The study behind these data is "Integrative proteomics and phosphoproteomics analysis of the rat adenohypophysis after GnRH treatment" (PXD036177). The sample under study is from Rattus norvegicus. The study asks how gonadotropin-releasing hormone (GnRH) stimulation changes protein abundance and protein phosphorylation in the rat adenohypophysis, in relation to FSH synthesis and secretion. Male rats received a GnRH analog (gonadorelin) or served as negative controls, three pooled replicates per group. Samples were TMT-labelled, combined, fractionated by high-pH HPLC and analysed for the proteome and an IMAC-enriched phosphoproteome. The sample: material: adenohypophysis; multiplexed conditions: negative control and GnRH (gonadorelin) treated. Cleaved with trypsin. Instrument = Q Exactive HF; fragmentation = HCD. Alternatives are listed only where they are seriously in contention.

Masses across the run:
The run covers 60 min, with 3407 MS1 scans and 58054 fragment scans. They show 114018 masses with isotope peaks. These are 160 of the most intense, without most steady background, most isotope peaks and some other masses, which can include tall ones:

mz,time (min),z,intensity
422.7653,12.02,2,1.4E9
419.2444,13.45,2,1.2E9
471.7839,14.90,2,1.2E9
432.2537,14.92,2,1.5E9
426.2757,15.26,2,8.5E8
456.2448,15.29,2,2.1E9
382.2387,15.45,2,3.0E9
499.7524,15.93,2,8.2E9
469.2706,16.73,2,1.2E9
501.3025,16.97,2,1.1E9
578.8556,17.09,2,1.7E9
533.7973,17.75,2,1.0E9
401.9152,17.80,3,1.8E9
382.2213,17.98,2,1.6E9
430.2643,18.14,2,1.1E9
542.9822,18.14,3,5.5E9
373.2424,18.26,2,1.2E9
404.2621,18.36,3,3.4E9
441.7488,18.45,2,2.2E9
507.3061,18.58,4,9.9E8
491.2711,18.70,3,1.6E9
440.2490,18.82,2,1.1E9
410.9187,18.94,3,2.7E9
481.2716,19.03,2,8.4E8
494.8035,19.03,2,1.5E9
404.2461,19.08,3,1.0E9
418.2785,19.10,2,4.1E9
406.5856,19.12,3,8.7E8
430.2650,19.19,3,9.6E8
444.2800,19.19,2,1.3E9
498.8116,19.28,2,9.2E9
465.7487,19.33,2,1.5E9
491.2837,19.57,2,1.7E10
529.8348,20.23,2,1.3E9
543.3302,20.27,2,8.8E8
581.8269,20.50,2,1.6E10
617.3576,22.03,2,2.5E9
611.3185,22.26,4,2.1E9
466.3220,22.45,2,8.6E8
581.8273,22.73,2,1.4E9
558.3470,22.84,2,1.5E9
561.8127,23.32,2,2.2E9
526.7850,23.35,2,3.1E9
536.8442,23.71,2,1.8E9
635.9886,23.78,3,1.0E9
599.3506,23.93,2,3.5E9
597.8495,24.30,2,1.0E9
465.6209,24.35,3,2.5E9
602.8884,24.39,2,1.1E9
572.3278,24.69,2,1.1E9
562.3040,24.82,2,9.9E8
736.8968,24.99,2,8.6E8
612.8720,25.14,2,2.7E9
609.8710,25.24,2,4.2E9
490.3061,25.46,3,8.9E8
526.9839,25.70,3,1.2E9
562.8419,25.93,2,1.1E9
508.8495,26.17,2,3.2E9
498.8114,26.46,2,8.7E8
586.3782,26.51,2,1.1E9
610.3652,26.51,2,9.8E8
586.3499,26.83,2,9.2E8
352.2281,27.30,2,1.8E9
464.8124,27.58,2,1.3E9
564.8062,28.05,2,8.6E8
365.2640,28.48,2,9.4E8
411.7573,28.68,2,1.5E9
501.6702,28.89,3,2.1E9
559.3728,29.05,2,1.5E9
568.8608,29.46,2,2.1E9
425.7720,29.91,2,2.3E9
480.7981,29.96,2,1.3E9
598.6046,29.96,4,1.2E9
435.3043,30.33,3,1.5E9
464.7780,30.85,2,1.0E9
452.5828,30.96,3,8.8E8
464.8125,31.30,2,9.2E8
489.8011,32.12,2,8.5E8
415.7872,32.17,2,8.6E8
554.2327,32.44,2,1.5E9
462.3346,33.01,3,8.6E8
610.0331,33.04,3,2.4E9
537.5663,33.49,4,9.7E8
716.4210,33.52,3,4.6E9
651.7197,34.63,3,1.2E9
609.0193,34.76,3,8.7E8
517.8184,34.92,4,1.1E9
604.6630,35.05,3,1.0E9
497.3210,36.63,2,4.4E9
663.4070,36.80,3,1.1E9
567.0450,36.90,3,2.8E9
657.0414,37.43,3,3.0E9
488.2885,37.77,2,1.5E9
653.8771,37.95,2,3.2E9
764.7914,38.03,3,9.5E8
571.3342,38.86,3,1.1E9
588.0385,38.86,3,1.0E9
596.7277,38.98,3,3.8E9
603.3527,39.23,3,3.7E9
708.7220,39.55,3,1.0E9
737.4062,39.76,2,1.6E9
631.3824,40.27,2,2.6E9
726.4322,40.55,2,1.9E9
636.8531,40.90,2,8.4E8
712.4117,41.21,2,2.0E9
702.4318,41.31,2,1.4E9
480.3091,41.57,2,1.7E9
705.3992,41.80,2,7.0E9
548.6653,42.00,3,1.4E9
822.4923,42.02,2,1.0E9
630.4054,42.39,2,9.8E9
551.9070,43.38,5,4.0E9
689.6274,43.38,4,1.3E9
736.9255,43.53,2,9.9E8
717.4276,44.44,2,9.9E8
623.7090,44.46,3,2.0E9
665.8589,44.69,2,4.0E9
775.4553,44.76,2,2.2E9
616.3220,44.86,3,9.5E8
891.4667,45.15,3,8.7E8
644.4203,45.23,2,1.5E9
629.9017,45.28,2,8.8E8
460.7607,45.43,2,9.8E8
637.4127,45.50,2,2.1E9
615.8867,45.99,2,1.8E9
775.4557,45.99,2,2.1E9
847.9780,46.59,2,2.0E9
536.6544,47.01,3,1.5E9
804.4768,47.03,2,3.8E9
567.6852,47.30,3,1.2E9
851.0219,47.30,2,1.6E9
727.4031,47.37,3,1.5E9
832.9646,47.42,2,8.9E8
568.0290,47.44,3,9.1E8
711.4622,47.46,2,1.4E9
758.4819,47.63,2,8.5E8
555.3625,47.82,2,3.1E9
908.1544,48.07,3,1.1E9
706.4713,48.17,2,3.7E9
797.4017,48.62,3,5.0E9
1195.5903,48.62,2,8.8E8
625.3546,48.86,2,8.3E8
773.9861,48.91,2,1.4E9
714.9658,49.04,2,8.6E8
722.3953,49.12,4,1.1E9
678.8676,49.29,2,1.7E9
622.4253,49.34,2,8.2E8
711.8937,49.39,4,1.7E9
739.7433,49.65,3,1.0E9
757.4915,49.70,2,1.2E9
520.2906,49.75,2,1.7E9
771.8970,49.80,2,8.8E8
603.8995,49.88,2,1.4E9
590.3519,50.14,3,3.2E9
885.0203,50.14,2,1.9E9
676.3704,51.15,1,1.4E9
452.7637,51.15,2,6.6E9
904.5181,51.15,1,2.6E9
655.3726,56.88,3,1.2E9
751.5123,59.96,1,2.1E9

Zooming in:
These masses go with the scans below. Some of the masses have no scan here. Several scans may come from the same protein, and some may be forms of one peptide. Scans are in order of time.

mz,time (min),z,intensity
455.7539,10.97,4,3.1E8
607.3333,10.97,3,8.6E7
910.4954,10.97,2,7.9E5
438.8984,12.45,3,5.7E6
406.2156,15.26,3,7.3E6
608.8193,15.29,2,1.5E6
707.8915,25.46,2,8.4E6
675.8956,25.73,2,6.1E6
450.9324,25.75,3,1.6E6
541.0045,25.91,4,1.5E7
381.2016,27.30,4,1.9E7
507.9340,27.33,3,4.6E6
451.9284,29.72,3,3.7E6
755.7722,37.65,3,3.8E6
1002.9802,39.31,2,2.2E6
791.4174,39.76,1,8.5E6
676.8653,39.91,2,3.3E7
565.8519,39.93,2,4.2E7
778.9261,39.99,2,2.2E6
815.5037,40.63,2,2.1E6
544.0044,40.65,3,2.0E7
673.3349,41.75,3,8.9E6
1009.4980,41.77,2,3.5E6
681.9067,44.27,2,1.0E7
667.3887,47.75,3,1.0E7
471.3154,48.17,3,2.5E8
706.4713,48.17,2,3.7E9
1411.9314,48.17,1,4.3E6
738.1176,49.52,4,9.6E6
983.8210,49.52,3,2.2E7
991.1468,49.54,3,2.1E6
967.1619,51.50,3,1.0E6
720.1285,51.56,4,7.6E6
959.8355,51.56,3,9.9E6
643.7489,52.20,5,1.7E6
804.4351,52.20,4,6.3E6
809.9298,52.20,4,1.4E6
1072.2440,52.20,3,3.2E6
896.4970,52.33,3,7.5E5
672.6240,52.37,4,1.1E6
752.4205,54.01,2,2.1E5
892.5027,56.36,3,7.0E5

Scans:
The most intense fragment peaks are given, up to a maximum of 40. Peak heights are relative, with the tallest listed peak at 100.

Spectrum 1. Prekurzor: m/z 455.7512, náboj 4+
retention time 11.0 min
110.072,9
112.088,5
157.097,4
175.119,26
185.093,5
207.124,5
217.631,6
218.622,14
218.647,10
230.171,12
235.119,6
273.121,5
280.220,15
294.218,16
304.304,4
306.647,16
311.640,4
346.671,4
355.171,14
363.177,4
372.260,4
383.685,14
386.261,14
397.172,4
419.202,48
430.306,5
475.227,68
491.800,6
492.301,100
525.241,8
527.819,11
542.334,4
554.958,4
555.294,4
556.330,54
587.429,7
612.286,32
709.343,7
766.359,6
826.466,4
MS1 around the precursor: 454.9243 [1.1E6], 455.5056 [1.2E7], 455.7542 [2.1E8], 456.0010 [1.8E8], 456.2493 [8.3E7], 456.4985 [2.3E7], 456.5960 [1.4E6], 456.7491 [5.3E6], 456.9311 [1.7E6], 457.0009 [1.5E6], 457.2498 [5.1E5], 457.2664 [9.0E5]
Match: (+229.16)-K(+229.16)PSPDAGPHGQDR
Estimated probability: 99%
From: Reticulocalbin-3 (Rcn3, I6L9G5)
Explained peaks:
ion	m/z
y1	175.119
y4	475.227
y5	612.286
y5++	306.647
y6	709.343
y6++	355.171
y7	766.359
y7++	383.685
y8++	419.202
y10++	525.241
b1	587.429
b1++	294.218
b3++	386.261
b5++	492.301
b6++	527.819
b7++	556.330
y2-NH3	273.121
int(PS-CO)	157.097
int(PS)	185.093
int(PH-CO)	207.124
int(PH)	235.119
int(AGPH)	363.177
int(PSPD)	397.172
imm H	110.072
imm R-NH3	112.088
whole tag	230.171

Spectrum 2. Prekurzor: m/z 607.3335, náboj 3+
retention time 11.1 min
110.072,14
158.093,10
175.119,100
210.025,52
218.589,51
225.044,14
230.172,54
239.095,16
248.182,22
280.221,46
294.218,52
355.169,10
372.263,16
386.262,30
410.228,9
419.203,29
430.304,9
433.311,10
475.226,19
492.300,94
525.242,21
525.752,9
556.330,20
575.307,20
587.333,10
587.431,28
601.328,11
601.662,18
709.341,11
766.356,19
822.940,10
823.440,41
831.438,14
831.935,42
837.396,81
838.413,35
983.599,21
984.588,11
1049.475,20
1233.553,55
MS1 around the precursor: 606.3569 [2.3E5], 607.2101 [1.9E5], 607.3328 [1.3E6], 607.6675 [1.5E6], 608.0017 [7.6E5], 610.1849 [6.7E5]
The same neutral mass as scan 1, in a different charge state and at about the same time. Recurring here: scan 1's b7++, y1, y4, y6, y6++, y7, y8++ and y10++.
Match: (+229.16)-K(+229.16)PSPDAGPHGQDR
Estimated probability: 99%
From: Reticulocalbin-3 (Rcn3, I6L9G5)
Explained peaks:
ion	m/z
y1	175.119
y4	475.226
y6	709.341
y6++	355.169
y7	766.356
y8	837.396
y8++	419.203
y10	1049.475
y10++	525.242
y12	1233.553
b1	587.431
b1++	294.218
b3++	386.262
b5	983.599
b5++	492.300
b7++	556.330
b12++	823.440
y1-NH3	158.093
parent-H2O+++	601.328
parent-NH3+++	601.662
imm H	110.072
whole tag	230.172

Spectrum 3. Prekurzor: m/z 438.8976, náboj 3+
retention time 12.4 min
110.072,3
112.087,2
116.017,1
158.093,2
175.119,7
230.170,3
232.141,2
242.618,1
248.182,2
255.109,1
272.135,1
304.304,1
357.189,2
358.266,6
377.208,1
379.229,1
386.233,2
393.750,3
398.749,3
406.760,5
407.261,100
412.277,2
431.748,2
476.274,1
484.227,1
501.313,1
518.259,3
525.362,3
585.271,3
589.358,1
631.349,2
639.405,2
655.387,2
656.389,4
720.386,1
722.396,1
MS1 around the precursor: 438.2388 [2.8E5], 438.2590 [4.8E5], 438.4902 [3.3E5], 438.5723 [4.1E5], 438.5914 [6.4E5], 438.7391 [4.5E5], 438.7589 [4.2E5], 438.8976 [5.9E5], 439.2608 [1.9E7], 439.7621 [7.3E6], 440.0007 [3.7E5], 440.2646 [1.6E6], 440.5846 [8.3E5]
Match: (+229.16)-QC(+57.02)LVTHN(+0.98)GR
Estimated probability: 75%
From: H(+)/Cl(-) exchange transporter 3 (Clcn3, P51792) (or a close relative), if the peptide is right
Explained peaks:
ion	m/z
y1	175.119
y2	232.141
y4	484.227
y4++	242.618
y5	585.271
b2	518.259
b3	631.349
y1-NH3	158.093
imm H	110.072
imm R-NH3	112.087
whole tag	230.170

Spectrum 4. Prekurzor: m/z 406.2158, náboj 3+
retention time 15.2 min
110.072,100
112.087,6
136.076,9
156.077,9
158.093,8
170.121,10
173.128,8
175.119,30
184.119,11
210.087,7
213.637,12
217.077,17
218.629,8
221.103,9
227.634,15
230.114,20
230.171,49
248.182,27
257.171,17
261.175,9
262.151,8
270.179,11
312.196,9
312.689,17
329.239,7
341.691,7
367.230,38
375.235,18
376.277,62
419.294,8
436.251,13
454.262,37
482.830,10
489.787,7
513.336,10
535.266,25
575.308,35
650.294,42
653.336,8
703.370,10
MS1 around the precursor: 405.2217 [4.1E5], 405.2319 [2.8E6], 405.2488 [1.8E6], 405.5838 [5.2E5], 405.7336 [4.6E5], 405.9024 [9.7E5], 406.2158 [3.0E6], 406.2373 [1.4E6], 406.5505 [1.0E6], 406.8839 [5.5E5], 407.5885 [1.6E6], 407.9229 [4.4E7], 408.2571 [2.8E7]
Match: (+229.16)-HLDSC(+57.02)LSR
Estimated probability: 98%
From: E3 ubiquitin-protein ligase RAD18 (Rad18, A0JPN0)
Explained peaks:
ion	m/z
y1	175.119
y2	262.151
y3	375.235
y4	535.266
b1	367.230
b1++	184.119
b4++	341.691
y1-NH3	158.093
imm H	110.072
imm R-NH3	112.087
whole tag	230.171

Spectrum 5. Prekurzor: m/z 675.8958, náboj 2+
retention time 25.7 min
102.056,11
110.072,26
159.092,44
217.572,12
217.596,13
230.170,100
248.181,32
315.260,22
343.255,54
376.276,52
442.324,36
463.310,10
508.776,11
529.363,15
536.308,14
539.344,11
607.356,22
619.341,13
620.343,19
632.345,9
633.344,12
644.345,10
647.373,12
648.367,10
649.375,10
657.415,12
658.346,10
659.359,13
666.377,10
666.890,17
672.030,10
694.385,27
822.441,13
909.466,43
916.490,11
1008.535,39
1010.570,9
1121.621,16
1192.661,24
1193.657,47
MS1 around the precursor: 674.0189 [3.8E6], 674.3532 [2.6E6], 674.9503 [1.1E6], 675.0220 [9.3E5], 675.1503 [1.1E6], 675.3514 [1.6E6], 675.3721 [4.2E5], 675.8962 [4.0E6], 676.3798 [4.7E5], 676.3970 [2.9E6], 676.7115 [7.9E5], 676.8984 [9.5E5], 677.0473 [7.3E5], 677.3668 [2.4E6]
Match: (+229.16)-LVSGASAC(+57.02)K(+229.16)
Estimated probability: 99%
From: Hook microtubule-tethering protein 1 (Hook1, A0ABK0LH30)
Explained peaks:
ion	m/z
y1	376.276
y2	536.308
y4	694.385
y6	822.441
y7	909.466
y8	1008.535
b1	343.255
b2	442.324
b3	529.363
b5	657.415
a1	315.260
parent-H2O++	666.890
whole tag	230.170

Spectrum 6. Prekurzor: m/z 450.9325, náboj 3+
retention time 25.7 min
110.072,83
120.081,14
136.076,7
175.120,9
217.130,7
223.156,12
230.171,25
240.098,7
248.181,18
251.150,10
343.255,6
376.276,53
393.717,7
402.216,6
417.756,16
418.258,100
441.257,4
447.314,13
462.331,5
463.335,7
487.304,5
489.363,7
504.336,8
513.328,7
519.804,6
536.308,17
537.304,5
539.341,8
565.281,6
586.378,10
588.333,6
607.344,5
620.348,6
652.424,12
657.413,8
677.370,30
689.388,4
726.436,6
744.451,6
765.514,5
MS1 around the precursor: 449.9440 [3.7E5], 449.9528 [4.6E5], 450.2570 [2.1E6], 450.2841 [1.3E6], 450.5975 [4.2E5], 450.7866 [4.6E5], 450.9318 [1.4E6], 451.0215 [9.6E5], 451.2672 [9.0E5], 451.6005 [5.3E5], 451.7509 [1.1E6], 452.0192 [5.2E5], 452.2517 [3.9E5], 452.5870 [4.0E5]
The same neutral mass as scan 5, at another charge and at about the same time. Shared peaks include scan 5's b1, b5, y1 and y2.
Match: (+229.16)-LVSGASAC(+57.02)K(+229.16)
Estimated probability: 99%
From: Hook microtubule-tethering protein 1 (Hook1, A0ABK0LH30)
Explained peaks:
ion	m/z
y1	376.276
y2	536.308
y3	607.344
b1	343.255
b4	586.378
b5	657.413
b6	744.451
b6-H2O	726.436
whole tag	230.171

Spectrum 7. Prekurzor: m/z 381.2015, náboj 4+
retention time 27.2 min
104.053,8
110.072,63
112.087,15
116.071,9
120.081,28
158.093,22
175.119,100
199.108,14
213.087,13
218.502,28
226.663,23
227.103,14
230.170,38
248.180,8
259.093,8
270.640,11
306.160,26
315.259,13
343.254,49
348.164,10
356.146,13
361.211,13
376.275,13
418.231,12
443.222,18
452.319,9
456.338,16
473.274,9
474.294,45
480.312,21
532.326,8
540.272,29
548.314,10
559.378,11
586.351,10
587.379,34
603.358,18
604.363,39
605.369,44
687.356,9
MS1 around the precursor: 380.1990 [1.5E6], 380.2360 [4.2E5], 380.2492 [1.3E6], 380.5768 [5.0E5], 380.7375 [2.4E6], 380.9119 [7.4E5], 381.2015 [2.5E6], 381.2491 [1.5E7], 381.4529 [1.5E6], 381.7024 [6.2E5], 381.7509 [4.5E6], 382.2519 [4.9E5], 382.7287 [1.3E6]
Match: (+229.16)-LHPEEFPHMR
Estimated probability: 99%
From: Reticulocalbin-3 (Rcn3, I6L9G5)
Explained peaks:
ion	m/z
y1	175.119
y2	306.160
y3	443.222
y4	540.272
y4++	270.640
y8+++	348.164
b1	343.254
b2	480.312
b5++	418.231
y1-NH3	158.093
a1	315.259
a2	452.319
int(PE-CO)	199.108
int(PE)	227.103
int(EE)	259.093
int(PEE)	356.146
imm M	104.053
imm H	110.072
imm R-NH3	112.087
imm F	120.081
whole tag	230.170

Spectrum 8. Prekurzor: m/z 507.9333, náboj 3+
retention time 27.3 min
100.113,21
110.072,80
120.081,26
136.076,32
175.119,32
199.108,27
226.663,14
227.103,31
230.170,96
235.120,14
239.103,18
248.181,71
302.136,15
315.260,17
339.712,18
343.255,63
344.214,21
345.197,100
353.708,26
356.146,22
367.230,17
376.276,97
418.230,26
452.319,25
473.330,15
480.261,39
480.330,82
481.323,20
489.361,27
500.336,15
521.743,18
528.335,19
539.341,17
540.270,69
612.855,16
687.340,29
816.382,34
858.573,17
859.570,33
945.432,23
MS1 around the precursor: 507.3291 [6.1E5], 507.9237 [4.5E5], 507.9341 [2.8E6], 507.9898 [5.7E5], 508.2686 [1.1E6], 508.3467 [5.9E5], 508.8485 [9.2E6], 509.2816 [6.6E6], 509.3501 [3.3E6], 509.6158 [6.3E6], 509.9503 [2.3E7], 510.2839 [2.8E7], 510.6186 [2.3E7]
Same neutral mass as scan 7, in a different charge state and at about the same time. The peaks in common include that scan's b1, b5++, y1 and y4.
Match: (+229.16)-LHPEEFPHMR
Estimated probability: 99%
From: Reticulocalbin-3 (Rcn3, I6L9G5)
Explained peaks:
ion	m/z
y1	175.119
y4	540.270
y5	687.340
y6	816.382
y7	945.432
y8++	521.743
b1	343.255
b4++	353.708
b5++	418.230
a1	315.260
a2	452.319
int(PEE)	356.146
imm H	110.072
imm F	120.081
whole tag	230.170

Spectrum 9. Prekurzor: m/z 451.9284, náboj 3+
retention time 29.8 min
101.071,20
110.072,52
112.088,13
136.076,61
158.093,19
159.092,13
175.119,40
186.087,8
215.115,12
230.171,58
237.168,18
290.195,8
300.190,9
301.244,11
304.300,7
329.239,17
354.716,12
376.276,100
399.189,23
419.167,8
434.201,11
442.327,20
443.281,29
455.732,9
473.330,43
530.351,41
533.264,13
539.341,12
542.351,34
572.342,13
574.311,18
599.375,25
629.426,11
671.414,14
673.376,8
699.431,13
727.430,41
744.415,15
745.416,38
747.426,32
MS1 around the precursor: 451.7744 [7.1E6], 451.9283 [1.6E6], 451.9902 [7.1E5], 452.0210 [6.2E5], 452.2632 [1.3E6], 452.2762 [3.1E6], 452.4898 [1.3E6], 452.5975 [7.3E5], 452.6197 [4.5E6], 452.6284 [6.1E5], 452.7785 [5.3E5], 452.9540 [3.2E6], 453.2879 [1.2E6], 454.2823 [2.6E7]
Match: (+229.16)-LVHELVSGDR
Estimated probability: 98%
From: Ral guanine nucleotide dissociation stimulator like 3 (Ralgdsl3, A0ABK0LCF5)
Explained peaks:
ion	m/z
y1	175.119
y4	434.201
y5	533.264
b2	442.327
b3++	290.195
b4++	354.716
y1-NH3	158.093
imm H	110.072
imm R-NH3	112.088
whole tag	230.171
Further peaks fit a co-eluting peptide: (+229.16)-VNVGQVGPK(+229.16)/3 at m/z 452.62, with y1 376.276, b2 443.281, y2 473.330, y3 530.351, b3 542.351, b4 599.375, b5 727.430

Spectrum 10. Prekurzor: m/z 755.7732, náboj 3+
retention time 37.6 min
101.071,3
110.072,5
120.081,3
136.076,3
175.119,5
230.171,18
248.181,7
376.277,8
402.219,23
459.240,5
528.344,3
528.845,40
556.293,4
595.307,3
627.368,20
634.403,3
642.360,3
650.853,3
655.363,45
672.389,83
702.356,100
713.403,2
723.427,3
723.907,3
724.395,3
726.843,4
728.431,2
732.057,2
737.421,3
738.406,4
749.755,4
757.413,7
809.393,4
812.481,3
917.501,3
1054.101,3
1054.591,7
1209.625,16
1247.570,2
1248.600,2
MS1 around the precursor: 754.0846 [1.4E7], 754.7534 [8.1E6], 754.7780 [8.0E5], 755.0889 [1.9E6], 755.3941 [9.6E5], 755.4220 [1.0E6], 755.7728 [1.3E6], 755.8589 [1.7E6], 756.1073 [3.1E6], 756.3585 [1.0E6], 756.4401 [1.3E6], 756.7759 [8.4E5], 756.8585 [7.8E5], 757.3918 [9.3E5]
Match: (+229.16)-QLLK(+229.16)DPNIENPEQIR
Estimated probability: 90%
From: Telomerase-binding protein EST1A (Smg6, A6HGP2)
Explained peaks:
ion	m/z
y1	175.119
y5	642.360
y10	1209.625
b5++	528.845
b10++	812.481
imm Q	101.071
whole tag	230.171

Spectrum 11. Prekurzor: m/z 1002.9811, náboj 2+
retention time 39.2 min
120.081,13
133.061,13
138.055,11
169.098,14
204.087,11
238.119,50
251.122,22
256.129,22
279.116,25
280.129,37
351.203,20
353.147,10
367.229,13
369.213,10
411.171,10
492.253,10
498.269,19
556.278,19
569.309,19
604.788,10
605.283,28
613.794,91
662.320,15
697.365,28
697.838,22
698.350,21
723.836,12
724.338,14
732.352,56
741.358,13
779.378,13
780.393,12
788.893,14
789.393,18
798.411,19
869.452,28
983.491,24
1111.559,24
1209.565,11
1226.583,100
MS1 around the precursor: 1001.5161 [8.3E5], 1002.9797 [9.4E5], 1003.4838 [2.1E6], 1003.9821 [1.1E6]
Match: (+229.16)-HMAQTANQDPASIMFN
Estimated probability: 99%
From: H(+)/Cl(-) exchange transporter 3 (Clcn3, P51792)
Explained peaks:
ion	m/z
y1	133.061
y2	280.129
y3	411.171
y7	779.378
b1	367.229
b2	498.269
b3	569.309
b4	697.365
b5	798.411
b6	869.452
b7	983.491
b8	1111.559
b8++	556.278
b9	1226.583
b9++	613.794
b10++	662.320
b11++	697.838
b12++	741.358
b9-NH3	1209.565
b9-H2O++	604.788
b9-NH3++	605.283
b12-H2O++	732.352
b13-H2O++	788.893
b13-NH3++	789.393
int(PA)	169.098
int(PAS-H2O)	238.119
int(MF-CO)	251.122
int(PAS)	256.129
int(MF)	279.116
int(PASI)	369.213
imm F	120.081

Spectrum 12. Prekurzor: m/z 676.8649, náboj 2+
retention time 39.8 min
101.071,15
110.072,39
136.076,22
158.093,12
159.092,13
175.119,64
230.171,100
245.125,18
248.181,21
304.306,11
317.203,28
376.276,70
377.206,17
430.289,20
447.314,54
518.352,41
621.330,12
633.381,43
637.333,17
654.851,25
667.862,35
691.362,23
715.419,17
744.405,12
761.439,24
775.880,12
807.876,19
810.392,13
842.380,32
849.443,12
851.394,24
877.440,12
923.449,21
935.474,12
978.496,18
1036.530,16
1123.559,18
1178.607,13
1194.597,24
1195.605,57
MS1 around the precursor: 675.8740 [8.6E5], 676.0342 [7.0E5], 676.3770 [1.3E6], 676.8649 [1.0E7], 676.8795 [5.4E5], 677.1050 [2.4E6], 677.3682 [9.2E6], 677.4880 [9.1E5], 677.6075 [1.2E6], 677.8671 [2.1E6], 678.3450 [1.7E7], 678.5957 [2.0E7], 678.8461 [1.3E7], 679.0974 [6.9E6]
Match: (+229.16)-SITC(+57.02)WTLSR
Estimated probability: 99%
From: Transportin-1 (Tnpo1, F1LQP9)
Explained peaks:
ion	m/z
y1	175.119
y7	923.449
y8	1036.530
b1	317.203
b2	430.289
b4	691.362
b5	877.440
b6	978.496
b8	1178.607
y1-NH3	158.093
y2-NH3	245.125
parent-H2O++	667.862
imm W	159.092
whole tag	230.171

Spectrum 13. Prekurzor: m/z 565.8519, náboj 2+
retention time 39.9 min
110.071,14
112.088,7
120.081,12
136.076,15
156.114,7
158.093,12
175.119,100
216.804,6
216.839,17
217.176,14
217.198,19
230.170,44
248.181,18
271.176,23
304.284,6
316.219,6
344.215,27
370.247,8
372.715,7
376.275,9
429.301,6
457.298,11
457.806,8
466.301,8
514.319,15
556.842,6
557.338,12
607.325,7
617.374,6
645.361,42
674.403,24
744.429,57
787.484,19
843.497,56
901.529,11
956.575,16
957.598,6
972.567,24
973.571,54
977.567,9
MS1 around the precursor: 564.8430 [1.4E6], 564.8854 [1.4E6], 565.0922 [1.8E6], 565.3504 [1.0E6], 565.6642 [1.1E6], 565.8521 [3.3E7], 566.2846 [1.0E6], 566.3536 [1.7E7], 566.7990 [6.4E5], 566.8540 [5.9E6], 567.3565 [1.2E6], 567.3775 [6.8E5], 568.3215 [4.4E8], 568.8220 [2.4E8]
Match: (+229.16)-NIGMVVIR
Estimated probability: 99%
From: Small nuclear ribonucleoprotein G (Snrpg, B5DEP7)
Explained peaks:
ion	m/z
y1	175.119
y6	674.403
y7	787.484
b1	344.215
b2	457.298
b3	514.319
b4	645.361
b5	744.429
b6	843.497
b7	956.575
y1-NH3	158.093
y2-NH3	271.176
y3-NH3	370.247
a1	316.219
a2	429.301
parent-H2O++	556.842
parent-NH3++	557.338
imm R-NH3	112.088
whole tag	230.170

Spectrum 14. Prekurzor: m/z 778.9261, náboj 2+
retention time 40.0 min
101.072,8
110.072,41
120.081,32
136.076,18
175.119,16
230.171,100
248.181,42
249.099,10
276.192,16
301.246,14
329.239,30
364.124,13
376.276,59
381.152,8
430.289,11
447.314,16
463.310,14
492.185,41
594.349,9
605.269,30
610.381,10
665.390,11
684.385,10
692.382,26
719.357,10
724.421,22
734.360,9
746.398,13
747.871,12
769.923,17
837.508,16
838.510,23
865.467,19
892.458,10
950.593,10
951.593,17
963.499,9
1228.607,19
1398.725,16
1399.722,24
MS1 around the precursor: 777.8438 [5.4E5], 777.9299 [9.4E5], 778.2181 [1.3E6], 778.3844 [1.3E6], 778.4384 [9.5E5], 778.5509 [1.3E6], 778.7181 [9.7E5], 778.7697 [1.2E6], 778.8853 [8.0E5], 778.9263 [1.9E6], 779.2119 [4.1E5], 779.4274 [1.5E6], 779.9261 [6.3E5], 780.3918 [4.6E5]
Match: (+229.16)-VTFDAEAMSK(+229.16)
Estimated probability: 99%
From: Telomerase-binding protein EST1A (Smg6, A6HGP2)
Explained peaks:
ion	m/z
y1	376.276
y2	463.310
y3	594.349
y4	665.390
y6	865.467
y9	1228.607
b1	329.239
b2	430.289
b4	692.382
b6	892.458
b7	963.499
a1	301.246
parent-H2O++	769.923
imm F	120.081
whole tag	230.171

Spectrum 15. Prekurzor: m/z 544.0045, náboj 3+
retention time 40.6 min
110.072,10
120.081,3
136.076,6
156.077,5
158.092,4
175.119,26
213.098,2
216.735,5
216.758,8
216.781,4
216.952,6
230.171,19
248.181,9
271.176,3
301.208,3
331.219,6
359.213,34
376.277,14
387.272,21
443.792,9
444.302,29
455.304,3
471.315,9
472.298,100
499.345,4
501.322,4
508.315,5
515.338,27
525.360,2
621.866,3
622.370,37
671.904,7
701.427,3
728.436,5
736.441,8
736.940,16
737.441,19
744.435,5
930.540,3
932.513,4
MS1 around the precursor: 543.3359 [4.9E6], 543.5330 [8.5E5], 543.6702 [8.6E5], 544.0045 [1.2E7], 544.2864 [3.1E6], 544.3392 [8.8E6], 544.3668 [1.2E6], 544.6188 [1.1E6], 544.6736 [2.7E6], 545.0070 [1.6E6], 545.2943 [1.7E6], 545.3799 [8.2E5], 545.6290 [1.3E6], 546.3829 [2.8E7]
Match: (+229.16)-ALK(+229.16)DEIDVLR
Estimated probability: 90%
From: Hook microtubule-tethering protein 1 (Hook1, A0ABK0LH30)
Explained peaks:
ion	m/z
y1	175.119
y3	387.272
b1	301.208
b4++	443.792
b5++	508.315
b7++	622.370
b8++	671.904
y1-NH3	158.092
y2-NH3	271.176
whole tag	230.171

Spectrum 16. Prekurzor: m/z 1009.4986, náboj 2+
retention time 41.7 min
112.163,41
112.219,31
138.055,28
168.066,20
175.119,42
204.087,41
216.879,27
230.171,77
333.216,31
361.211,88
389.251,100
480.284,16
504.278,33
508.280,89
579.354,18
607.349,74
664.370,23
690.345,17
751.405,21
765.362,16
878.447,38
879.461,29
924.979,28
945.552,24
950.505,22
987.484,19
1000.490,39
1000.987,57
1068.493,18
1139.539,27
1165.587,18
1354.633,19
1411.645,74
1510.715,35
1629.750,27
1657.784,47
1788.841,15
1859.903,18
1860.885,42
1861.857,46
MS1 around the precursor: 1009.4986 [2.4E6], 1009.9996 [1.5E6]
Match: (+229.16)-MFVGSQATNYGEDLTR
Estimated probability: 99%
From: Reticulocalbin-3 (Rcn3, I6L9G5)
Explained peaks:
ion	m/z
y1	175.119
y3	389.251
y4	504.278
y6	690.345
y9	1068.493
y10	1139.539
y12	1354.633
y13	1411.645
y14	1510.715
y15	1657.784
b1	361.211
b2	508.280
b3	607.349
b4	664.370
b5	751.405
b6	879.461
b7	950.505
b9	1165.587
b13	1629.750
a1	333.216
a2	480.284
a3	579.354
parent-H2O++	1000.490
parent-NH3++	1000.987
whole tag	230.171

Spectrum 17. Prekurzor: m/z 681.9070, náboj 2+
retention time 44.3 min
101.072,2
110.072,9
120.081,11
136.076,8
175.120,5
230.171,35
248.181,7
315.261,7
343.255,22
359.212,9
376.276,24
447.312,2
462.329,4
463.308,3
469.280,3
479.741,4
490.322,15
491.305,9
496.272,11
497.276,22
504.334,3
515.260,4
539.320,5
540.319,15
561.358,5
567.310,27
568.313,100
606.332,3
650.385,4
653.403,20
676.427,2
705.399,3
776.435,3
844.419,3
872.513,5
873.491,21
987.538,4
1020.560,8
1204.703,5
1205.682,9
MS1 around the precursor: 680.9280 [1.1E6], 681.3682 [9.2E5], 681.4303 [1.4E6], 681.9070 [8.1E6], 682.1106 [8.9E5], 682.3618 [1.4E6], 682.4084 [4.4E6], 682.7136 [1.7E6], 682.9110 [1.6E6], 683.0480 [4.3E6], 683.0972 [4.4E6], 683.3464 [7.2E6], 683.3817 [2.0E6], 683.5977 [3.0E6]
Match: (+229.16)-LFPAVDDK(+229.16)
Estimated probability: 99%
From: WD repeat-containing protein 19 (Wdr19, F1LV01)
Explained peaks:
ion	m/z
y1	376.276
y2	491.305
y3	606.332
y4	705.399
y5	776.435
y6	873.491
y7	1020.560
b1	343.255
b2	490.322
b6	872.513
b7	987.538
a1	315.261
a2	462.329
imm F	120.081
whole tag	230.171

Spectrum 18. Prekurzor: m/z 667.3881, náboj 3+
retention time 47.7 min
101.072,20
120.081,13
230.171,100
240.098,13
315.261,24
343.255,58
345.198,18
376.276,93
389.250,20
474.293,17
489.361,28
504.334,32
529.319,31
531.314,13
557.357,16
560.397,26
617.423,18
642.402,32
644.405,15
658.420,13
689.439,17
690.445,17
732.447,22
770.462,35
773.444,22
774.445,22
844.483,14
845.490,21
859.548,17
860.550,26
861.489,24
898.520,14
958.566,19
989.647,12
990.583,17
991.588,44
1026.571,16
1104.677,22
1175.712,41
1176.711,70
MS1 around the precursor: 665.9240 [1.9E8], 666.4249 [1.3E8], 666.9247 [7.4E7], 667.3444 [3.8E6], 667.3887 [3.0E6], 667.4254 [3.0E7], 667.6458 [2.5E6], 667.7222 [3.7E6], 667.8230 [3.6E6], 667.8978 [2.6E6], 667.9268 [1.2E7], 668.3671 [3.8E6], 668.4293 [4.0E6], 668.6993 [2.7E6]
Match: (+229.16)-IGELQQQIEDLQK(+229.16)
Estimated probability: 99%
From: Hook microtubule-tethering protein 1 (Hook1, A0ABK0LH30)
Explained peaks:
ion	m/z
y1	376.276
y2	504.334
y3	617.423
y4	732.447
y5	861.489
b1	343.255
b3	529.319
b4	642.402
b5	770.462
b6	898.520
b7	1026.571
a1	315.261
imm Q	101.072
whole tag	230.171
Further peaks fit a co-eluting peptide: (+229.16)-LMGLEALK(+229.16)/2 at m/z 666.92, with b2 474.293, y2 489.361, b3 531.314, y3 560.397, b4 644.405, y4 689.439, b5 773.444, b6 844.483, y6 859.548, y7 990.583

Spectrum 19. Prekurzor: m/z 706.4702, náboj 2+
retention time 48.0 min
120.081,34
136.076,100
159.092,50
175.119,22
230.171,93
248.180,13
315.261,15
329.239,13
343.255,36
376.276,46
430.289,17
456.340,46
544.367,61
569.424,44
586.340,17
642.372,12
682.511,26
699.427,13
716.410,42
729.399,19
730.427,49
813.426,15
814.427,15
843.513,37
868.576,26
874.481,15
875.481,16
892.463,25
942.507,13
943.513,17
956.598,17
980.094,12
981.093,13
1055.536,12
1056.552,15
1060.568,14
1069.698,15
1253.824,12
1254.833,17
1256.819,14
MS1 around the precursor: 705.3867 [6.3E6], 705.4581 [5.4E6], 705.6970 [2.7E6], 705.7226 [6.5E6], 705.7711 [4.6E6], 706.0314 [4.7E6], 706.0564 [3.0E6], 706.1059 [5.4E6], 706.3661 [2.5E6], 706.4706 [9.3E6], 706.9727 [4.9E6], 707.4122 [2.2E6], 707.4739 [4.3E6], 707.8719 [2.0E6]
Match: (+229.16)-LLILGEPAK(+229.16)
Estimated probability: 99%
From: Death domain-containing membrane protein NRADD (Nradd, Q8K5A9)
Explained peaks:
ion	m/z
y1	376.276
y3	544.367
y5	730.427
y6	843.513
y7	956.598
y8	1069.698
b1	343.255
b2	456.340
b3	569.424
b4	682.511
b6	868.576
y2-NH3	430.289
a1	315.261
whole tag	230.171
Further peaks fit a co-eluting peptide: (+229.16)-QEVINELFVTEASHLR/3 at m/z 705.39, with y1 175.119, b3 586.340, b4 699.427, y7 813.426, b6 942.507

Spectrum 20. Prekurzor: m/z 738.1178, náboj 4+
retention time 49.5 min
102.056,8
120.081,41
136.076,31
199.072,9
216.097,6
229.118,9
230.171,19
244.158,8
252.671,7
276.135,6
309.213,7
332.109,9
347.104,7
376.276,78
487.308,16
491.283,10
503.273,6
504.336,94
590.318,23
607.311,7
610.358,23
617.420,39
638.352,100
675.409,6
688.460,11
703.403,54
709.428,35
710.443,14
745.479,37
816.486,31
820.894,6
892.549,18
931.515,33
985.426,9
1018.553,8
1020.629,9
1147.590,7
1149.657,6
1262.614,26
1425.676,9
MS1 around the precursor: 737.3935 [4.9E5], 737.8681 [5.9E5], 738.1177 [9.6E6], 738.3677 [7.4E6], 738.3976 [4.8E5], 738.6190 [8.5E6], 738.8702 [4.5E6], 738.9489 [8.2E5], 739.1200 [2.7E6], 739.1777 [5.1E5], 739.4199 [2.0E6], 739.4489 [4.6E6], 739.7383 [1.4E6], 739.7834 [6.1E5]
Match: (+229.16)-LC(+57.02)SLLDSEDYNTC(+57.02)EGAFGALQK(+229.16)
Estimated probability: 99%
From: Transportin-1 (Tnpo1, F1LQP9)
Explained peaks:
ion	m/z
y1	376.276
y2	504.336
y2++	252.671
y3	617.420
y3++	309.213
y4	688.460
y5	745.479
y6	892.549
y9	1149.657
b3	590.318
b4	703.403
b5	816.486
b6	931.515
b7	1018.553
b8	1147.590
b9	1262.614
b10	1425.676
y2-NH3	487.308
y2-NH3++	244.158
a4	675.409
int(NT)	216.097
int(LD)	229.118
int(GAF)	276.135
int(DSE)	332.109
int(C(+57.02)EG)	347.104
imm E	102.056
imm F	120.081
imm Y	136.076
whole tag	230.171

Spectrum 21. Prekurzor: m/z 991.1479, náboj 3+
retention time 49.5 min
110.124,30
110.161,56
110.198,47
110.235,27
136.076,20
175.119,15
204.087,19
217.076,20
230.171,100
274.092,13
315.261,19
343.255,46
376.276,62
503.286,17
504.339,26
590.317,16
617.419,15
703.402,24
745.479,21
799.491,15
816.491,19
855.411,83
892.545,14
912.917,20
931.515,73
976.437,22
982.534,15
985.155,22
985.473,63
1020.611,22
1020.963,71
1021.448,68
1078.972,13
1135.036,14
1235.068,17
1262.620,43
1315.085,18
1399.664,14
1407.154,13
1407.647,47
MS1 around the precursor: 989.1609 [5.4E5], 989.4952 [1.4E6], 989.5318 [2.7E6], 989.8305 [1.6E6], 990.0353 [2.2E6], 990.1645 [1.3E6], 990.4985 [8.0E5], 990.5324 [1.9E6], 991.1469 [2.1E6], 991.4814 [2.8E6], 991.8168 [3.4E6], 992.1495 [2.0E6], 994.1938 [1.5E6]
Against scan 20, this peptide measures about 21.98 Da heavier. Shared peaks include that scan's b5, b6, b9, y1, y2, y3, y5 and y6.
Match: (+229.16)-LC(+57.02)SLLDSEDYNTC(+57.02)EGAFGALQK(+229.16) and a sodium ion in place of a proton (+21.982 Da), position not fixed by the fragments
Estimated probability: 90%
From: Transportin-1 (Tnpo1, F1LQP9)
Explained peaks:
ion	m/z
y1	376.276
y2	504.339
y3	617.419
y5	745.479
y6	892.545
y8	1020.611
y13++	855.411
y14++	912.917
y16++	1020.963
y20++	1235.068
y21++	1315.085
b1	343.255
b2	503.286
b3	590.317
b4	703.402
b5	816.491
b6	931.515
b9	1262.620
a1	315.261
parent-H2O+++	985.155
parent-NH3+++	985.473
imm Y	136.076
whole tag	230.171

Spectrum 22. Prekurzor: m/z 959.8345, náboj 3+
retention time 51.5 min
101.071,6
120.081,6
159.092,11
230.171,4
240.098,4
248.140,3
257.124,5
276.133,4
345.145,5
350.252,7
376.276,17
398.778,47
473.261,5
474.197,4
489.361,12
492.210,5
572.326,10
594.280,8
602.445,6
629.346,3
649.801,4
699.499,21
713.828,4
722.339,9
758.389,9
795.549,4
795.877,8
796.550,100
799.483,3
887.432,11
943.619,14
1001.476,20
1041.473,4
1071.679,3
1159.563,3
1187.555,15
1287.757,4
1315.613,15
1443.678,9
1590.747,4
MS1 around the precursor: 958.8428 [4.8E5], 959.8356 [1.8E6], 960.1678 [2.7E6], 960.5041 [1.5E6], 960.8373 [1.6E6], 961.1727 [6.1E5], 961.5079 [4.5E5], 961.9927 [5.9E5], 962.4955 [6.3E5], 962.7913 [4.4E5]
Match: (+229.16)-DQVGEENWQQFSEQFPPLLK(+229.16)
Estimated probability: 99%
From: a variant or close relative of Transportin-1 (Tnpo1, F1LQP9)
Explained peaks:
ion	m/z
y1	376.276
y2	489.361
y3	602.445
y4	699.499
y4++	350.252
y5	796.550
y5++	398.778
y6	943.619
y7	1071.679
y9	1287.757
b2	473.261
b3	572.326
b4	629.346
b5	758.389
b6	887.432
b7	1001.476
b8	1187.555
b9	1315.613
b10	1443.678
b11	1590.747
a8	1159.563
int(QF-CO)	248.140
int(QQ)	257.124
int(QF)	276.133
int(QFSE)	492.210
imm Q	101.071
imm F	120.081
imm W	159.092
whole tag	230.171

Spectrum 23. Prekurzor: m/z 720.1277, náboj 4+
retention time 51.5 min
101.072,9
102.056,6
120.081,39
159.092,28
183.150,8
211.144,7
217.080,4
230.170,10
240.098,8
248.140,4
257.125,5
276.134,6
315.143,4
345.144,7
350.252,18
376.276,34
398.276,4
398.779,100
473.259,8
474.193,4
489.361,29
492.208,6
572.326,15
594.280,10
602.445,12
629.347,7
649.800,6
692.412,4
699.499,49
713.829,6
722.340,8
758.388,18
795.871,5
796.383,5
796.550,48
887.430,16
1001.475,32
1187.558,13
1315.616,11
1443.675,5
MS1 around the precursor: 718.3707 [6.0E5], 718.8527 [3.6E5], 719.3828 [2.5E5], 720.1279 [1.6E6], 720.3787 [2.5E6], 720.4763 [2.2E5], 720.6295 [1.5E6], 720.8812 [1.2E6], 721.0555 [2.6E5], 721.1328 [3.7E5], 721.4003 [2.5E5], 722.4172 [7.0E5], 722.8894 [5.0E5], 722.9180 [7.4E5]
The same neutral mass as scan 22, in a different charge state and at about the same time. Recurring here: scan 22's b10, y1, y2, y3, y4, y4++, y5 and y5++.
Match: (+229.16)-DQVGEENWQQFSEQFPPLLK(+229.16)
Estimated probability: 99%
From: a variant or close relative of Transportin-1 (Tnpo1, F1LQP9)
Explained peaks:
ion	m/z
y1	376.276
y2	489.361
y3	602.445
y4	699.499
y4++	350.252
y5	796.550
y5++	398.779
b2	473.259
b3	572.326
b4	629.347
b5	758.388
b6	887.430
b7	1001.475
b8	1187.558
b9	1315.616
b10	1443.675
int(PL-CO)	183.150
int(PL)	211.144
int(QF-CO)	248.140
int(QQ)	257.125
int(QF)	276.134
int(WQ)	315.143
int(SEQ)	345.144
int(QFSE)	492.208
imm Q	101.072
imm E	102.056
imm F	120.081
imm W	159.092
whole tag	230.170

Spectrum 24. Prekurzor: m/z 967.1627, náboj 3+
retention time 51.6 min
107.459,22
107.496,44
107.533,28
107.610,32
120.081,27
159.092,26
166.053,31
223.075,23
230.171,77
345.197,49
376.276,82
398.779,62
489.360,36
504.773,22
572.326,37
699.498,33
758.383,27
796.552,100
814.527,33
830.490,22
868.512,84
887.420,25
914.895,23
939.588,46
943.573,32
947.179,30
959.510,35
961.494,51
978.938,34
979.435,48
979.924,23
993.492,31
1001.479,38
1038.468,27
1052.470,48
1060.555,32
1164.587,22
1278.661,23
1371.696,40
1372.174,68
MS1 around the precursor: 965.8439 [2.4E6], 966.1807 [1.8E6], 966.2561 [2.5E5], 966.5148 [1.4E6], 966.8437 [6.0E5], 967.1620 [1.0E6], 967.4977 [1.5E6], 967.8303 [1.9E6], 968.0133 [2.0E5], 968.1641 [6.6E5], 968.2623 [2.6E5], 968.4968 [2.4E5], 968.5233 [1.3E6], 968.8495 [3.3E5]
Match: (+229.16)-DQVGEENWQQFSEQFPPLLK(+229.16), carrying a sodium ion in place of a proton (+21.982 Da) at an undetermined site
Estimated probability: 40%
From: a variant or close relative of Transportin-1 (Tnpo1, F1LQP9), if the peptide is right
Explained peaks:
ion	m/z
y1	376.276
y2	489.360
y4	699.498
y5	796.552
y5++	398.779
y17++	1164.587
b1	345.197
b3	572.326
b5	758.383
b7	1001.479
parent-NH3+++	961.494
imm F	120.081
imm W	159.092
whole tag	230.171

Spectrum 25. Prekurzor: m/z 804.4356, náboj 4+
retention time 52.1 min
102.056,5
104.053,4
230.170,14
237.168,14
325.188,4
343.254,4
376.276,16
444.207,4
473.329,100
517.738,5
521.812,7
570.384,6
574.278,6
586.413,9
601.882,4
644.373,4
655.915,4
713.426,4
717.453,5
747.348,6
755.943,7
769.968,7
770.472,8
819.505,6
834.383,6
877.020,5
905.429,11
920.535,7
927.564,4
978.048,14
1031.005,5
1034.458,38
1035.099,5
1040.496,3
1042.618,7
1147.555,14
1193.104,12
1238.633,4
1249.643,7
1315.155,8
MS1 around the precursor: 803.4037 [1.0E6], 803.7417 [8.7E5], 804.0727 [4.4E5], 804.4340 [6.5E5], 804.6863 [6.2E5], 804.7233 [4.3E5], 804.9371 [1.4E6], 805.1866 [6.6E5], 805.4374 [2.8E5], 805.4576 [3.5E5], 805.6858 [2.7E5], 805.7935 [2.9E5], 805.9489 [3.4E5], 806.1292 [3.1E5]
Match: (+229.16)-IC(+57.02)EDSAEILDSDVLDRPLNIMIPK(+229.16)
Estimated probability: 99%
From: Transportin-1 (Tnpo1, F1LQP9)
Explained peaks:
ion	m/z
y1	376.276
y2	473.329
y2++	237.168
y3	586.413
y4	717.453
y9++	655.915
y10++	713.426
y11++	769.968
y12++	819.505
y13++	877.020
y14++	920.535
y15++	978.048
b1	343.254
b4	747.348
b5	834.383
b6	905.429
b7	1034.458
b8	1147.555
b16++	1031.005
b19++	1193.104
b20++	1249.643
b21++	1315.155
y6-NH3	927.564
int(PLN)	325.188
imm E	102.056
imm M	104.053
whole tag	230.170
y11++ isotope	770.472

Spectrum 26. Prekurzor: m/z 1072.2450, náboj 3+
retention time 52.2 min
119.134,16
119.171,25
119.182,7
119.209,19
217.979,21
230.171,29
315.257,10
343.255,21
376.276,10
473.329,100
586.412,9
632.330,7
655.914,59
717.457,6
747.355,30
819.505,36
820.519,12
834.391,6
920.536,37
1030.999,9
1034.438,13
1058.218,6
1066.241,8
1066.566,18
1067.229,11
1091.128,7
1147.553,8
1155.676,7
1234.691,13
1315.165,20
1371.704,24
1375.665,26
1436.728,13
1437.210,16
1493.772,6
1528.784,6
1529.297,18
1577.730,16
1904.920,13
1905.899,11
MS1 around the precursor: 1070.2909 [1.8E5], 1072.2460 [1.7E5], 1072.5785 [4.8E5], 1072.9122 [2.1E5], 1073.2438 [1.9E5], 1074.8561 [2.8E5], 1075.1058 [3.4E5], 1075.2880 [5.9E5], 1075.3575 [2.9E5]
Same neutral mass as scan 25, in a different charge state and at about the same time. The peaks in common include scan 25's b21++, y1, y2, y3, y4, y9++, y12++ and y14++.
Match: (+229.16)-IC(+57.02)EDSAEILDSDVLDRPLNIMIPK(+229.16)
Estimated probability: 99%
From: Transportin-1 (Tnpo1, F1LQP9)
Explained peaks:
ion	m/z
y1	376.276
y2	473.329
y3	586.412
y4	717.457
y9++	655.914
y12++	819.505
y14++	920.536
y17++	1091.128
y20++	1234.691
y23++	1436.728
b1	343.255
b3	632.330
b4	747.355
b5	834.391
b8	1147.553
b10	1375.665
b12	1577.730
b15	1904.920
b16++	1030.999
b21++	1315.165
b22++	1371.704
a1	315.257
parent-H2O+++	1066.241
parent-NH3+++	1066.566
whole tag	230.171

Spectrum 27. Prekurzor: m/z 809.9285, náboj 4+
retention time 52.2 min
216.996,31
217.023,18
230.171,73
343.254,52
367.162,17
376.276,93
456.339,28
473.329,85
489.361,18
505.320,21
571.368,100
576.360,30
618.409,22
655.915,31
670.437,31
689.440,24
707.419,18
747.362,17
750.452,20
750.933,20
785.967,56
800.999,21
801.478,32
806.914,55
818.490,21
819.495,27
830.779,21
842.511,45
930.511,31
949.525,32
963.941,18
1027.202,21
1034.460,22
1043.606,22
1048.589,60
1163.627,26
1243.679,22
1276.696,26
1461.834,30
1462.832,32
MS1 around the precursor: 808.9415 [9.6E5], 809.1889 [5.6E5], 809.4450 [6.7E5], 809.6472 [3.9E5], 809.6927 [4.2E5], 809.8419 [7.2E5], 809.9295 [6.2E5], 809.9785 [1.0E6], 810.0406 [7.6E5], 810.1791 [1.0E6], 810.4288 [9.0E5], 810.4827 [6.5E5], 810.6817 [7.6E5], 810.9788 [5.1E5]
Match: (+229.16)-IC(+57.02)EDSAEILDSDVLDRPLNIMIPK(+229.16) plus a sodium ion in place of a proton (+21.982 Da), site not determined
Estimated probability: 40%
From: Transportin-1 (Tnpo1, F1LQP9), if the peptide is right
Explained peaks:
ion	m/z
y1	376.276
y2	473.329
y9++	655.915
y12++	819.495
y20+++	830.779
b1	343.254
b4	747.362
b7	1034.460
whole tag	230.171

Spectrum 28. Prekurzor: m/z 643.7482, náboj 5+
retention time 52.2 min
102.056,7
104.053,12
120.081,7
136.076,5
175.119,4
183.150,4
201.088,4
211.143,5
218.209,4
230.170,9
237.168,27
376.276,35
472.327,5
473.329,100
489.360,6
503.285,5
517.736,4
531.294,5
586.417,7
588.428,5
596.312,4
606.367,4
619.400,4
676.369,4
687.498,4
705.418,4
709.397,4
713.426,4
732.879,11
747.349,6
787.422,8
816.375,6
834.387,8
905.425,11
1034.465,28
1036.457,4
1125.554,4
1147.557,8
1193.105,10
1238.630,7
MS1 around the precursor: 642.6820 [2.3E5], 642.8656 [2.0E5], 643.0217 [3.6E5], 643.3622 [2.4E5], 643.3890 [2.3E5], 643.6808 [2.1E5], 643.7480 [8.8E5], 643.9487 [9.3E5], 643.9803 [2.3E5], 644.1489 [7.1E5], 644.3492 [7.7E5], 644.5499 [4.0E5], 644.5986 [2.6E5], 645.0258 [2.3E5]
The same neutral mass as scan 26, in a different charge state and at about the same time. Recurring here: that scan's b4, b5, b8, y1, y2 and y3.
Match: (+229.16)-IC(+57.02)EDSAEILDSDVLDRPLNIMIPK(+229.16)
Estimated probability: 90%
From: Transportin-1 (Tnpo1, F1LQP9)
Explained peaks:
ion	m/z
y1	376.276
y2	473.329
y2++	237.168
y3	586.417
y10++	713.426
b2	503.285
b4	747.349
b5	834.387
b6	905.425
b7	1034.465
b8	1147.557
b19++	1193.105
b5-H2O	816.375
int(PL-CO)	183.150
int(AE)	201.088
int(PL)	211.143
imm E	102.056
imm M	104.053
whole tag	230.170

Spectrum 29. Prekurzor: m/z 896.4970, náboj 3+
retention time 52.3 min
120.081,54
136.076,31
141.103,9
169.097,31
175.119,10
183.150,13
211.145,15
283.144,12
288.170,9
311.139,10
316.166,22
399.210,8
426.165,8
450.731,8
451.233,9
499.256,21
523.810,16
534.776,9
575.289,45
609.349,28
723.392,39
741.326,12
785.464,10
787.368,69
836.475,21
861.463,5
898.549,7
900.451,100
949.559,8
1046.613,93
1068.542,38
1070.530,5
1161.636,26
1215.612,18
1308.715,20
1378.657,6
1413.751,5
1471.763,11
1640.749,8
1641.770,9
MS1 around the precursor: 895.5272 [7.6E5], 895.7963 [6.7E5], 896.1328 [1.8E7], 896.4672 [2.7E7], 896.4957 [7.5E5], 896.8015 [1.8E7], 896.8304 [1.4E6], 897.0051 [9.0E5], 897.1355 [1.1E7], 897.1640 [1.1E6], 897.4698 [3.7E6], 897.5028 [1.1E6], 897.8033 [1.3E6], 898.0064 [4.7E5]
Match: (+229.16)-DIVEVLFTQPNVELNQQN(+0.98)K(+229.16)
Estimated probability: 20%
Runners-up: (+229.16)-DIVEVLFTQPNVELN(+0.98)QQNK(+229.16) - 10%
These differ only in where the modification sits.
From: Osteoclast-stimulating factor 1 (Ostf1, Q6P686), if the peptide is right
Explained peaks under the best match:
ion	m/z
y5	861.463
y10	1413.751
b5	785.464
b6	898.549
imm F	120.081

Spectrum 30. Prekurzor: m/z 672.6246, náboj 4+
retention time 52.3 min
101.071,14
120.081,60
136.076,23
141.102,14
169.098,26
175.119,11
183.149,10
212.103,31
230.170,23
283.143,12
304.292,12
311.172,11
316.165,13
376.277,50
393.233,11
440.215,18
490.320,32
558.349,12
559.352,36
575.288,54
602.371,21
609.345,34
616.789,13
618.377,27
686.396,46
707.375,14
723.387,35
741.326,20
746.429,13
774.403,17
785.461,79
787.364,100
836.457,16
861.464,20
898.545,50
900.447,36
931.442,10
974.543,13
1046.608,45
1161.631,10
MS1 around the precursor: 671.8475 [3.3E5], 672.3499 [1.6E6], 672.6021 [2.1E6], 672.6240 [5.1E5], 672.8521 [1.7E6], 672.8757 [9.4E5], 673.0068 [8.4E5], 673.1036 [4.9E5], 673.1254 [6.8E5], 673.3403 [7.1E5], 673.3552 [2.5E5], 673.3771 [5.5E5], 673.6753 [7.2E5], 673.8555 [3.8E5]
Match: (+229.16)-DIVEVLFTQPNVELN(+0.98)QQNK(+229.16)
Estimated probability: 95%
From: Osteoclast-stimulating factor 1 (Ostf1, Q6P686)
Explained peaks:
ion	m/z
y1	376.277
y2	490.320
y3	618.377
y4	746.429
y5	861.464
y6	974.543
y10++	707.375
b4	686.396
b5	785.461
b6	898.545
int(PNV)	311.172
int(PNVE)	440.215
imm Q	101.071
imm F	120.081
whole tag	230.170

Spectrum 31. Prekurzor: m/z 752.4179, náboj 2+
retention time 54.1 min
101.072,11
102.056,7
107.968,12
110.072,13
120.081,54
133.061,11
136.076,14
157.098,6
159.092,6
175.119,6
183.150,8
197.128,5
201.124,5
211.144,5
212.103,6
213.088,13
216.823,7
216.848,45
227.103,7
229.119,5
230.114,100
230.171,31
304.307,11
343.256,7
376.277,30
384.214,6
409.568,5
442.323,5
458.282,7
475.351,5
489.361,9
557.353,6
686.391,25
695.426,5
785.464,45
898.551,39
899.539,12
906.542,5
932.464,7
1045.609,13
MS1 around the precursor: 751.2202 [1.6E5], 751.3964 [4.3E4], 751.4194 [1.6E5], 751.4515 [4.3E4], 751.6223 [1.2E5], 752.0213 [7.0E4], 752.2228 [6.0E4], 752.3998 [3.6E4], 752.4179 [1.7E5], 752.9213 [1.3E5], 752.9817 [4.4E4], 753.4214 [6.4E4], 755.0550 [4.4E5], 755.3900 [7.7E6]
Against scan 30, this peptide measures about 1183.65 Da lighter. Recurring here: scan 30's b4, b5 and b6.
Match: (+229.16)-DIVEVLFTQPN
Estimated probability: 98%
From: Osteoclast-stimulating factor 1 (Ostf1, Q6P686)
Explained peaks:
ion	m/z
y1	133.061
y2	230.114
b2	458.282
b3	557.353
b4	686.391
b5	785.464
b6	898.551
b7	1045.609
y2-H2O	212.103
y2-NH3	213.088
int(VE-CO)	201.124
int(VE)	229.119
imm Q	101.072
imm E	102.056
imm F	120.081
whole tag	230.171

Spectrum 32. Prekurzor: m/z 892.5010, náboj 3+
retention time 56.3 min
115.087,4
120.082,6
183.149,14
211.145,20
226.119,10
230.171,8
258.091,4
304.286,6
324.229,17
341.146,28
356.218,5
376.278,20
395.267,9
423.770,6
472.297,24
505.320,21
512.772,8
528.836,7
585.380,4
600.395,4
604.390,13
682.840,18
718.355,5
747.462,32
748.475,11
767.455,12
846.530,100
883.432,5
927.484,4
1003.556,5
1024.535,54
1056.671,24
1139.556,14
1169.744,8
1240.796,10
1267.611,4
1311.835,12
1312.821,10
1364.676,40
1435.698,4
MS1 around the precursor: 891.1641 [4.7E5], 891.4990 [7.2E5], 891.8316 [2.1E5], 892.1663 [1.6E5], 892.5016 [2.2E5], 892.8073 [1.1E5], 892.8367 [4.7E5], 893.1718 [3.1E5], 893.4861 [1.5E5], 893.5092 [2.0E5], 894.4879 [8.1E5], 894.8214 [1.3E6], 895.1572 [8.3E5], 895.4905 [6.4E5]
Match: (+229.16)-LLSGFVPLLAAPQDPC(+57.02)YVEK(+229.16)
Estimated probability: 99%
From: Telomerase-binding protein EST1A (Smg6, A6HGP2)
Explained peaks:
ion	m/z
y1	376.278
y2	505.320
y3	604.390
y4	767.455
y5	927.484
y6	1024.535
y6++	512.772
y7	1139.556
y8	1267.611
y9	1364.676
y9++	682.840
y10	1435.698
y10++	718.355
b4	600.395
b5	747.462
b6	846.530
b8	1056.671
b9	1169.744
b10	1240.796
b11	1311.835
int(PL-CO)	183.149
int(PL)	211.145
int(PQ)	226.119
int(PC(+57.02))	258.091
int(PLL)	324.229
int(PQD)	341.146
int(PLLA)	395.267
imm F	120.082
whole tag	230.171

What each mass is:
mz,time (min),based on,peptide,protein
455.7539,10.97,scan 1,(+229.16)-K(+229.16)PSPDAGPHGQDR,Rcn3
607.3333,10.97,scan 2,(+229.16)-K(+229.16)PSPDAGPHGQDR,Rcn3
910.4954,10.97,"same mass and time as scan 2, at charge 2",(+229.16)-K(+229.16)PSPDAGPHGQDR,Rcn3
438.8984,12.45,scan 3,(+229.16)-QC(+57.02)LVTHN(+0.98)GR (uncertain),"Clcn3 (or a close relative), if the peptide is right"
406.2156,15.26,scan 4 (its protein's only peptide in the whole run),(+229.16)-HLDSC(+57.02)LSR,Rad18 (rests on one peptide)
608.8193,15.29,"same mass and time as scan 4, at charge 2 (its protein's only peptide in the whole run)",(+229.16)-HLDSC(+57.02)LSR,Rad18 (rests on one peptide)
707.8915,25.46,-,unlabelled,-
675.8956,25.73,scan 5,(+229.16)-LVSGASAC(+57.02)K(+229.16),Hook1
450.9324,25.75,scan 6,(+229.16)-LVSGASAC(+57.02)K(+229.16),Hook1
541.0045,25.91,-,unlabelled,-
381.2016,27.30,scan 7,(+229.16)-LHPEEFPHMR,Rcn3
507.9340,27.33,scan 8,(+229.16)-LHPEEFPHMR,Rcn3
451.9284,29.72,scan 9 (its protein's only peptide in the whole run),(+229.16)-LVHELVSGDR,Ralgdsl3 (rests on one peptide)
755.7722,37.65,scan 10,(+229.16)-QLLK(+229.16)DPNIENPEQIR,Smg6
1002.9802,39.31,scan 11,(+229.16)-HMAQTANQDPASIMFN,Clcn3
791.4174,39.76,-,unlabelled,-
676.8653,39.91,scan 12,(+229.16)-SITC(+57.02)WTLSR,Tnpo1
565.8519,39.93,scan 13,(+229.16)-NIGMVVIR,Snrpg
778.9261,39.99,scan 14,(+229.16)-VTFDAEAMSK(+229.16),Smg6
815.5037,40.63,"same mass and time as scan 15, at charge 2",(+229.16)-ALK(+229.16)DEIDVLR,Hook1
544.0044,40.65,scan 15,(+229.16)-ALK(+229.16)DEIDVLR,Hook1
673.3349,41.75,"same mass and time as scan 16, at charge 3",(+229.16)-MFVGSQATNYGEDLTR,Rcn3
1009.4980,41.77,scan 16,(+229.16)-MFVGSQATNYGEDLTR,Rcn3
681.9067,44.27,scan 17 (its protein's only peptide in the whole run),(+229.16)-LFPAVDDK(+229.16),Wdr19 (rests on one peptide)
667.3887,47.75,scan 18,(+229.16)-IGELQQQIEDLQK(+229.16),Hook1
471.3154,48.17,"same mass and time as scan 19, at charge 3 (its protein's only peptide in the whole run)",(+229.16)-LLILGEPAK(+229.16),Nradd (rests on one peptide)
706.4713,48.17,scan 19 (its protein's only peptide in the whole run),(+229.16)-LLILGEPAK(+229.16),Nradd (rests on one peptide)
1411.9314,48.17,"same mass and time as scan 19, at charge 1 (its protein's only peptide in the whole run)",(+229.16)-LLILGEPAK(+229.16),Nradd (rests on one peptide)
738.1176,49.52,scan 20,(+229.16)-LC(+57.02)SLLDSEDYNTC(+57.02)EGAFGALQK(+229.16),Tnpo1
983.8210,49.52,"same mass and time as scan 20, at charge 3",(+229.16)-LC(+57.02)SLLDSEDYNTC(+57.02)EGAFGALQK(+229.16),Tnpo1
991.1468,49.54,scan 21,(+229.16)-LC(+57.02)SLLDSEDYNTC(+57.02)EGAFGALQK(+229.16) with a sodium ion in place of a proton (+21.982 Da); the site is not settled,Tnpo1
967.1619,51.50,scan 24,"(+229.16)-DQVGEENWQQFSEQFPPLLK(+229.16) and a sodium ion in place of a proton (+21.982 Da), position not fixed by the fragments (only a guess)","a variant or close relative of Tnpo1, if the peptide is right"
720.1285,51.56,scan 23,(+229.16)-DQVGEENWQQFSEQFPPLLK(+229.16),a variant or close relative of Tnpo1
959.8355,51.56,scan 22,(+229.16)-DQVGEENWQQFSEQFPPLLK(+229.16),a variant or close relative of Tnpo1
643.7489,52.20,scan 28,(+229.16)-IC(+57.02)EDSAEILDSDVLDRPLNIMIPK(+229.16),Tnpo1
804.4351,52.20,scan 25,(+229.16)-IC(+57.02)EDSAEILDSDVLDRPLNIMIPK(+229.16),Tnpo1
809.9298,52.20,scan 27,"(+229.16)-IC(+57.02)EDSAEILDSDVLDRPLNIMIPK(+229.16) plus a sodium ion in place of a proton (+21.982 Da), site not determined (only a guess)","Tnpo1, if the peptide is right"
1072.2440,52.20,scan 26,(+229.16)-IC(+57.02)EDSAEILDSDVLDRPLNIMIPK(+229.16),Tnpo1
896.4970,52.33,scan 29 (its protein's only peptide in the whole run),(+229.16)-DIVEVLFTQPNVELNQQN(+0.98)K(+229.16) (only a guess),"Ostf1, if the peptide is right (rests on one peptide)"
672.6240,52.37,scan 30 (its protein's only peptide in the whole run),(+229.16)-DIVEVLFTQPNVELN(+0.98)QQNK(+229.16),Ostf1 (rests on one peptide)
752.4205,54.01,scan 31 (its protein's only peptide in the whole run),(+229.16)-DIVEVLFTQPN,Ostf1 (rests on one peptide)
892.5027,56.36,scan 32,(+229.16)-LLSGFVPLLAAPQDPC(+57.02)YVEK(+229.16),Smg6

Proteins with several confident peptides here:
- Scans 1, 2, 7, 8 and 16: 3 peptides of Reticulocalbin-3 (Rcn3, I6L9G5). These scans cover residues 21-33, 192-201 and 308-323 of its 328 residues.
- Scans 5, 6, 15 and 18: 3 peptides of Hook microtubule-tethering protein 1 (Hook1, A0ABK0LH30). These scans cover residues 306-315, 522-534 and 690-698 of its 733 residues.
- Scans 10, 14 and 32: 3 peptides of Telomerase-binding protein EST1A (Smg6, A6HGP2). These scans cover residues 405-414, 710-724 and 1149-1168 of its 1472 residues.
- Scans 12, 20, 21, 22, 23, 25, 26 and 28: 4 peptides of Transportin-1 (Tnpo1, F1LQP9) or of its close relatives. Scans 24 and 27 may belong here too.
- Scans 30 and 31: 2 peptides of Osteoclast-stimulating factor 1 (Ostf1, Q6P686). These scans cover residues 120-138 of its 214 residues. Scan 29 may belong here too.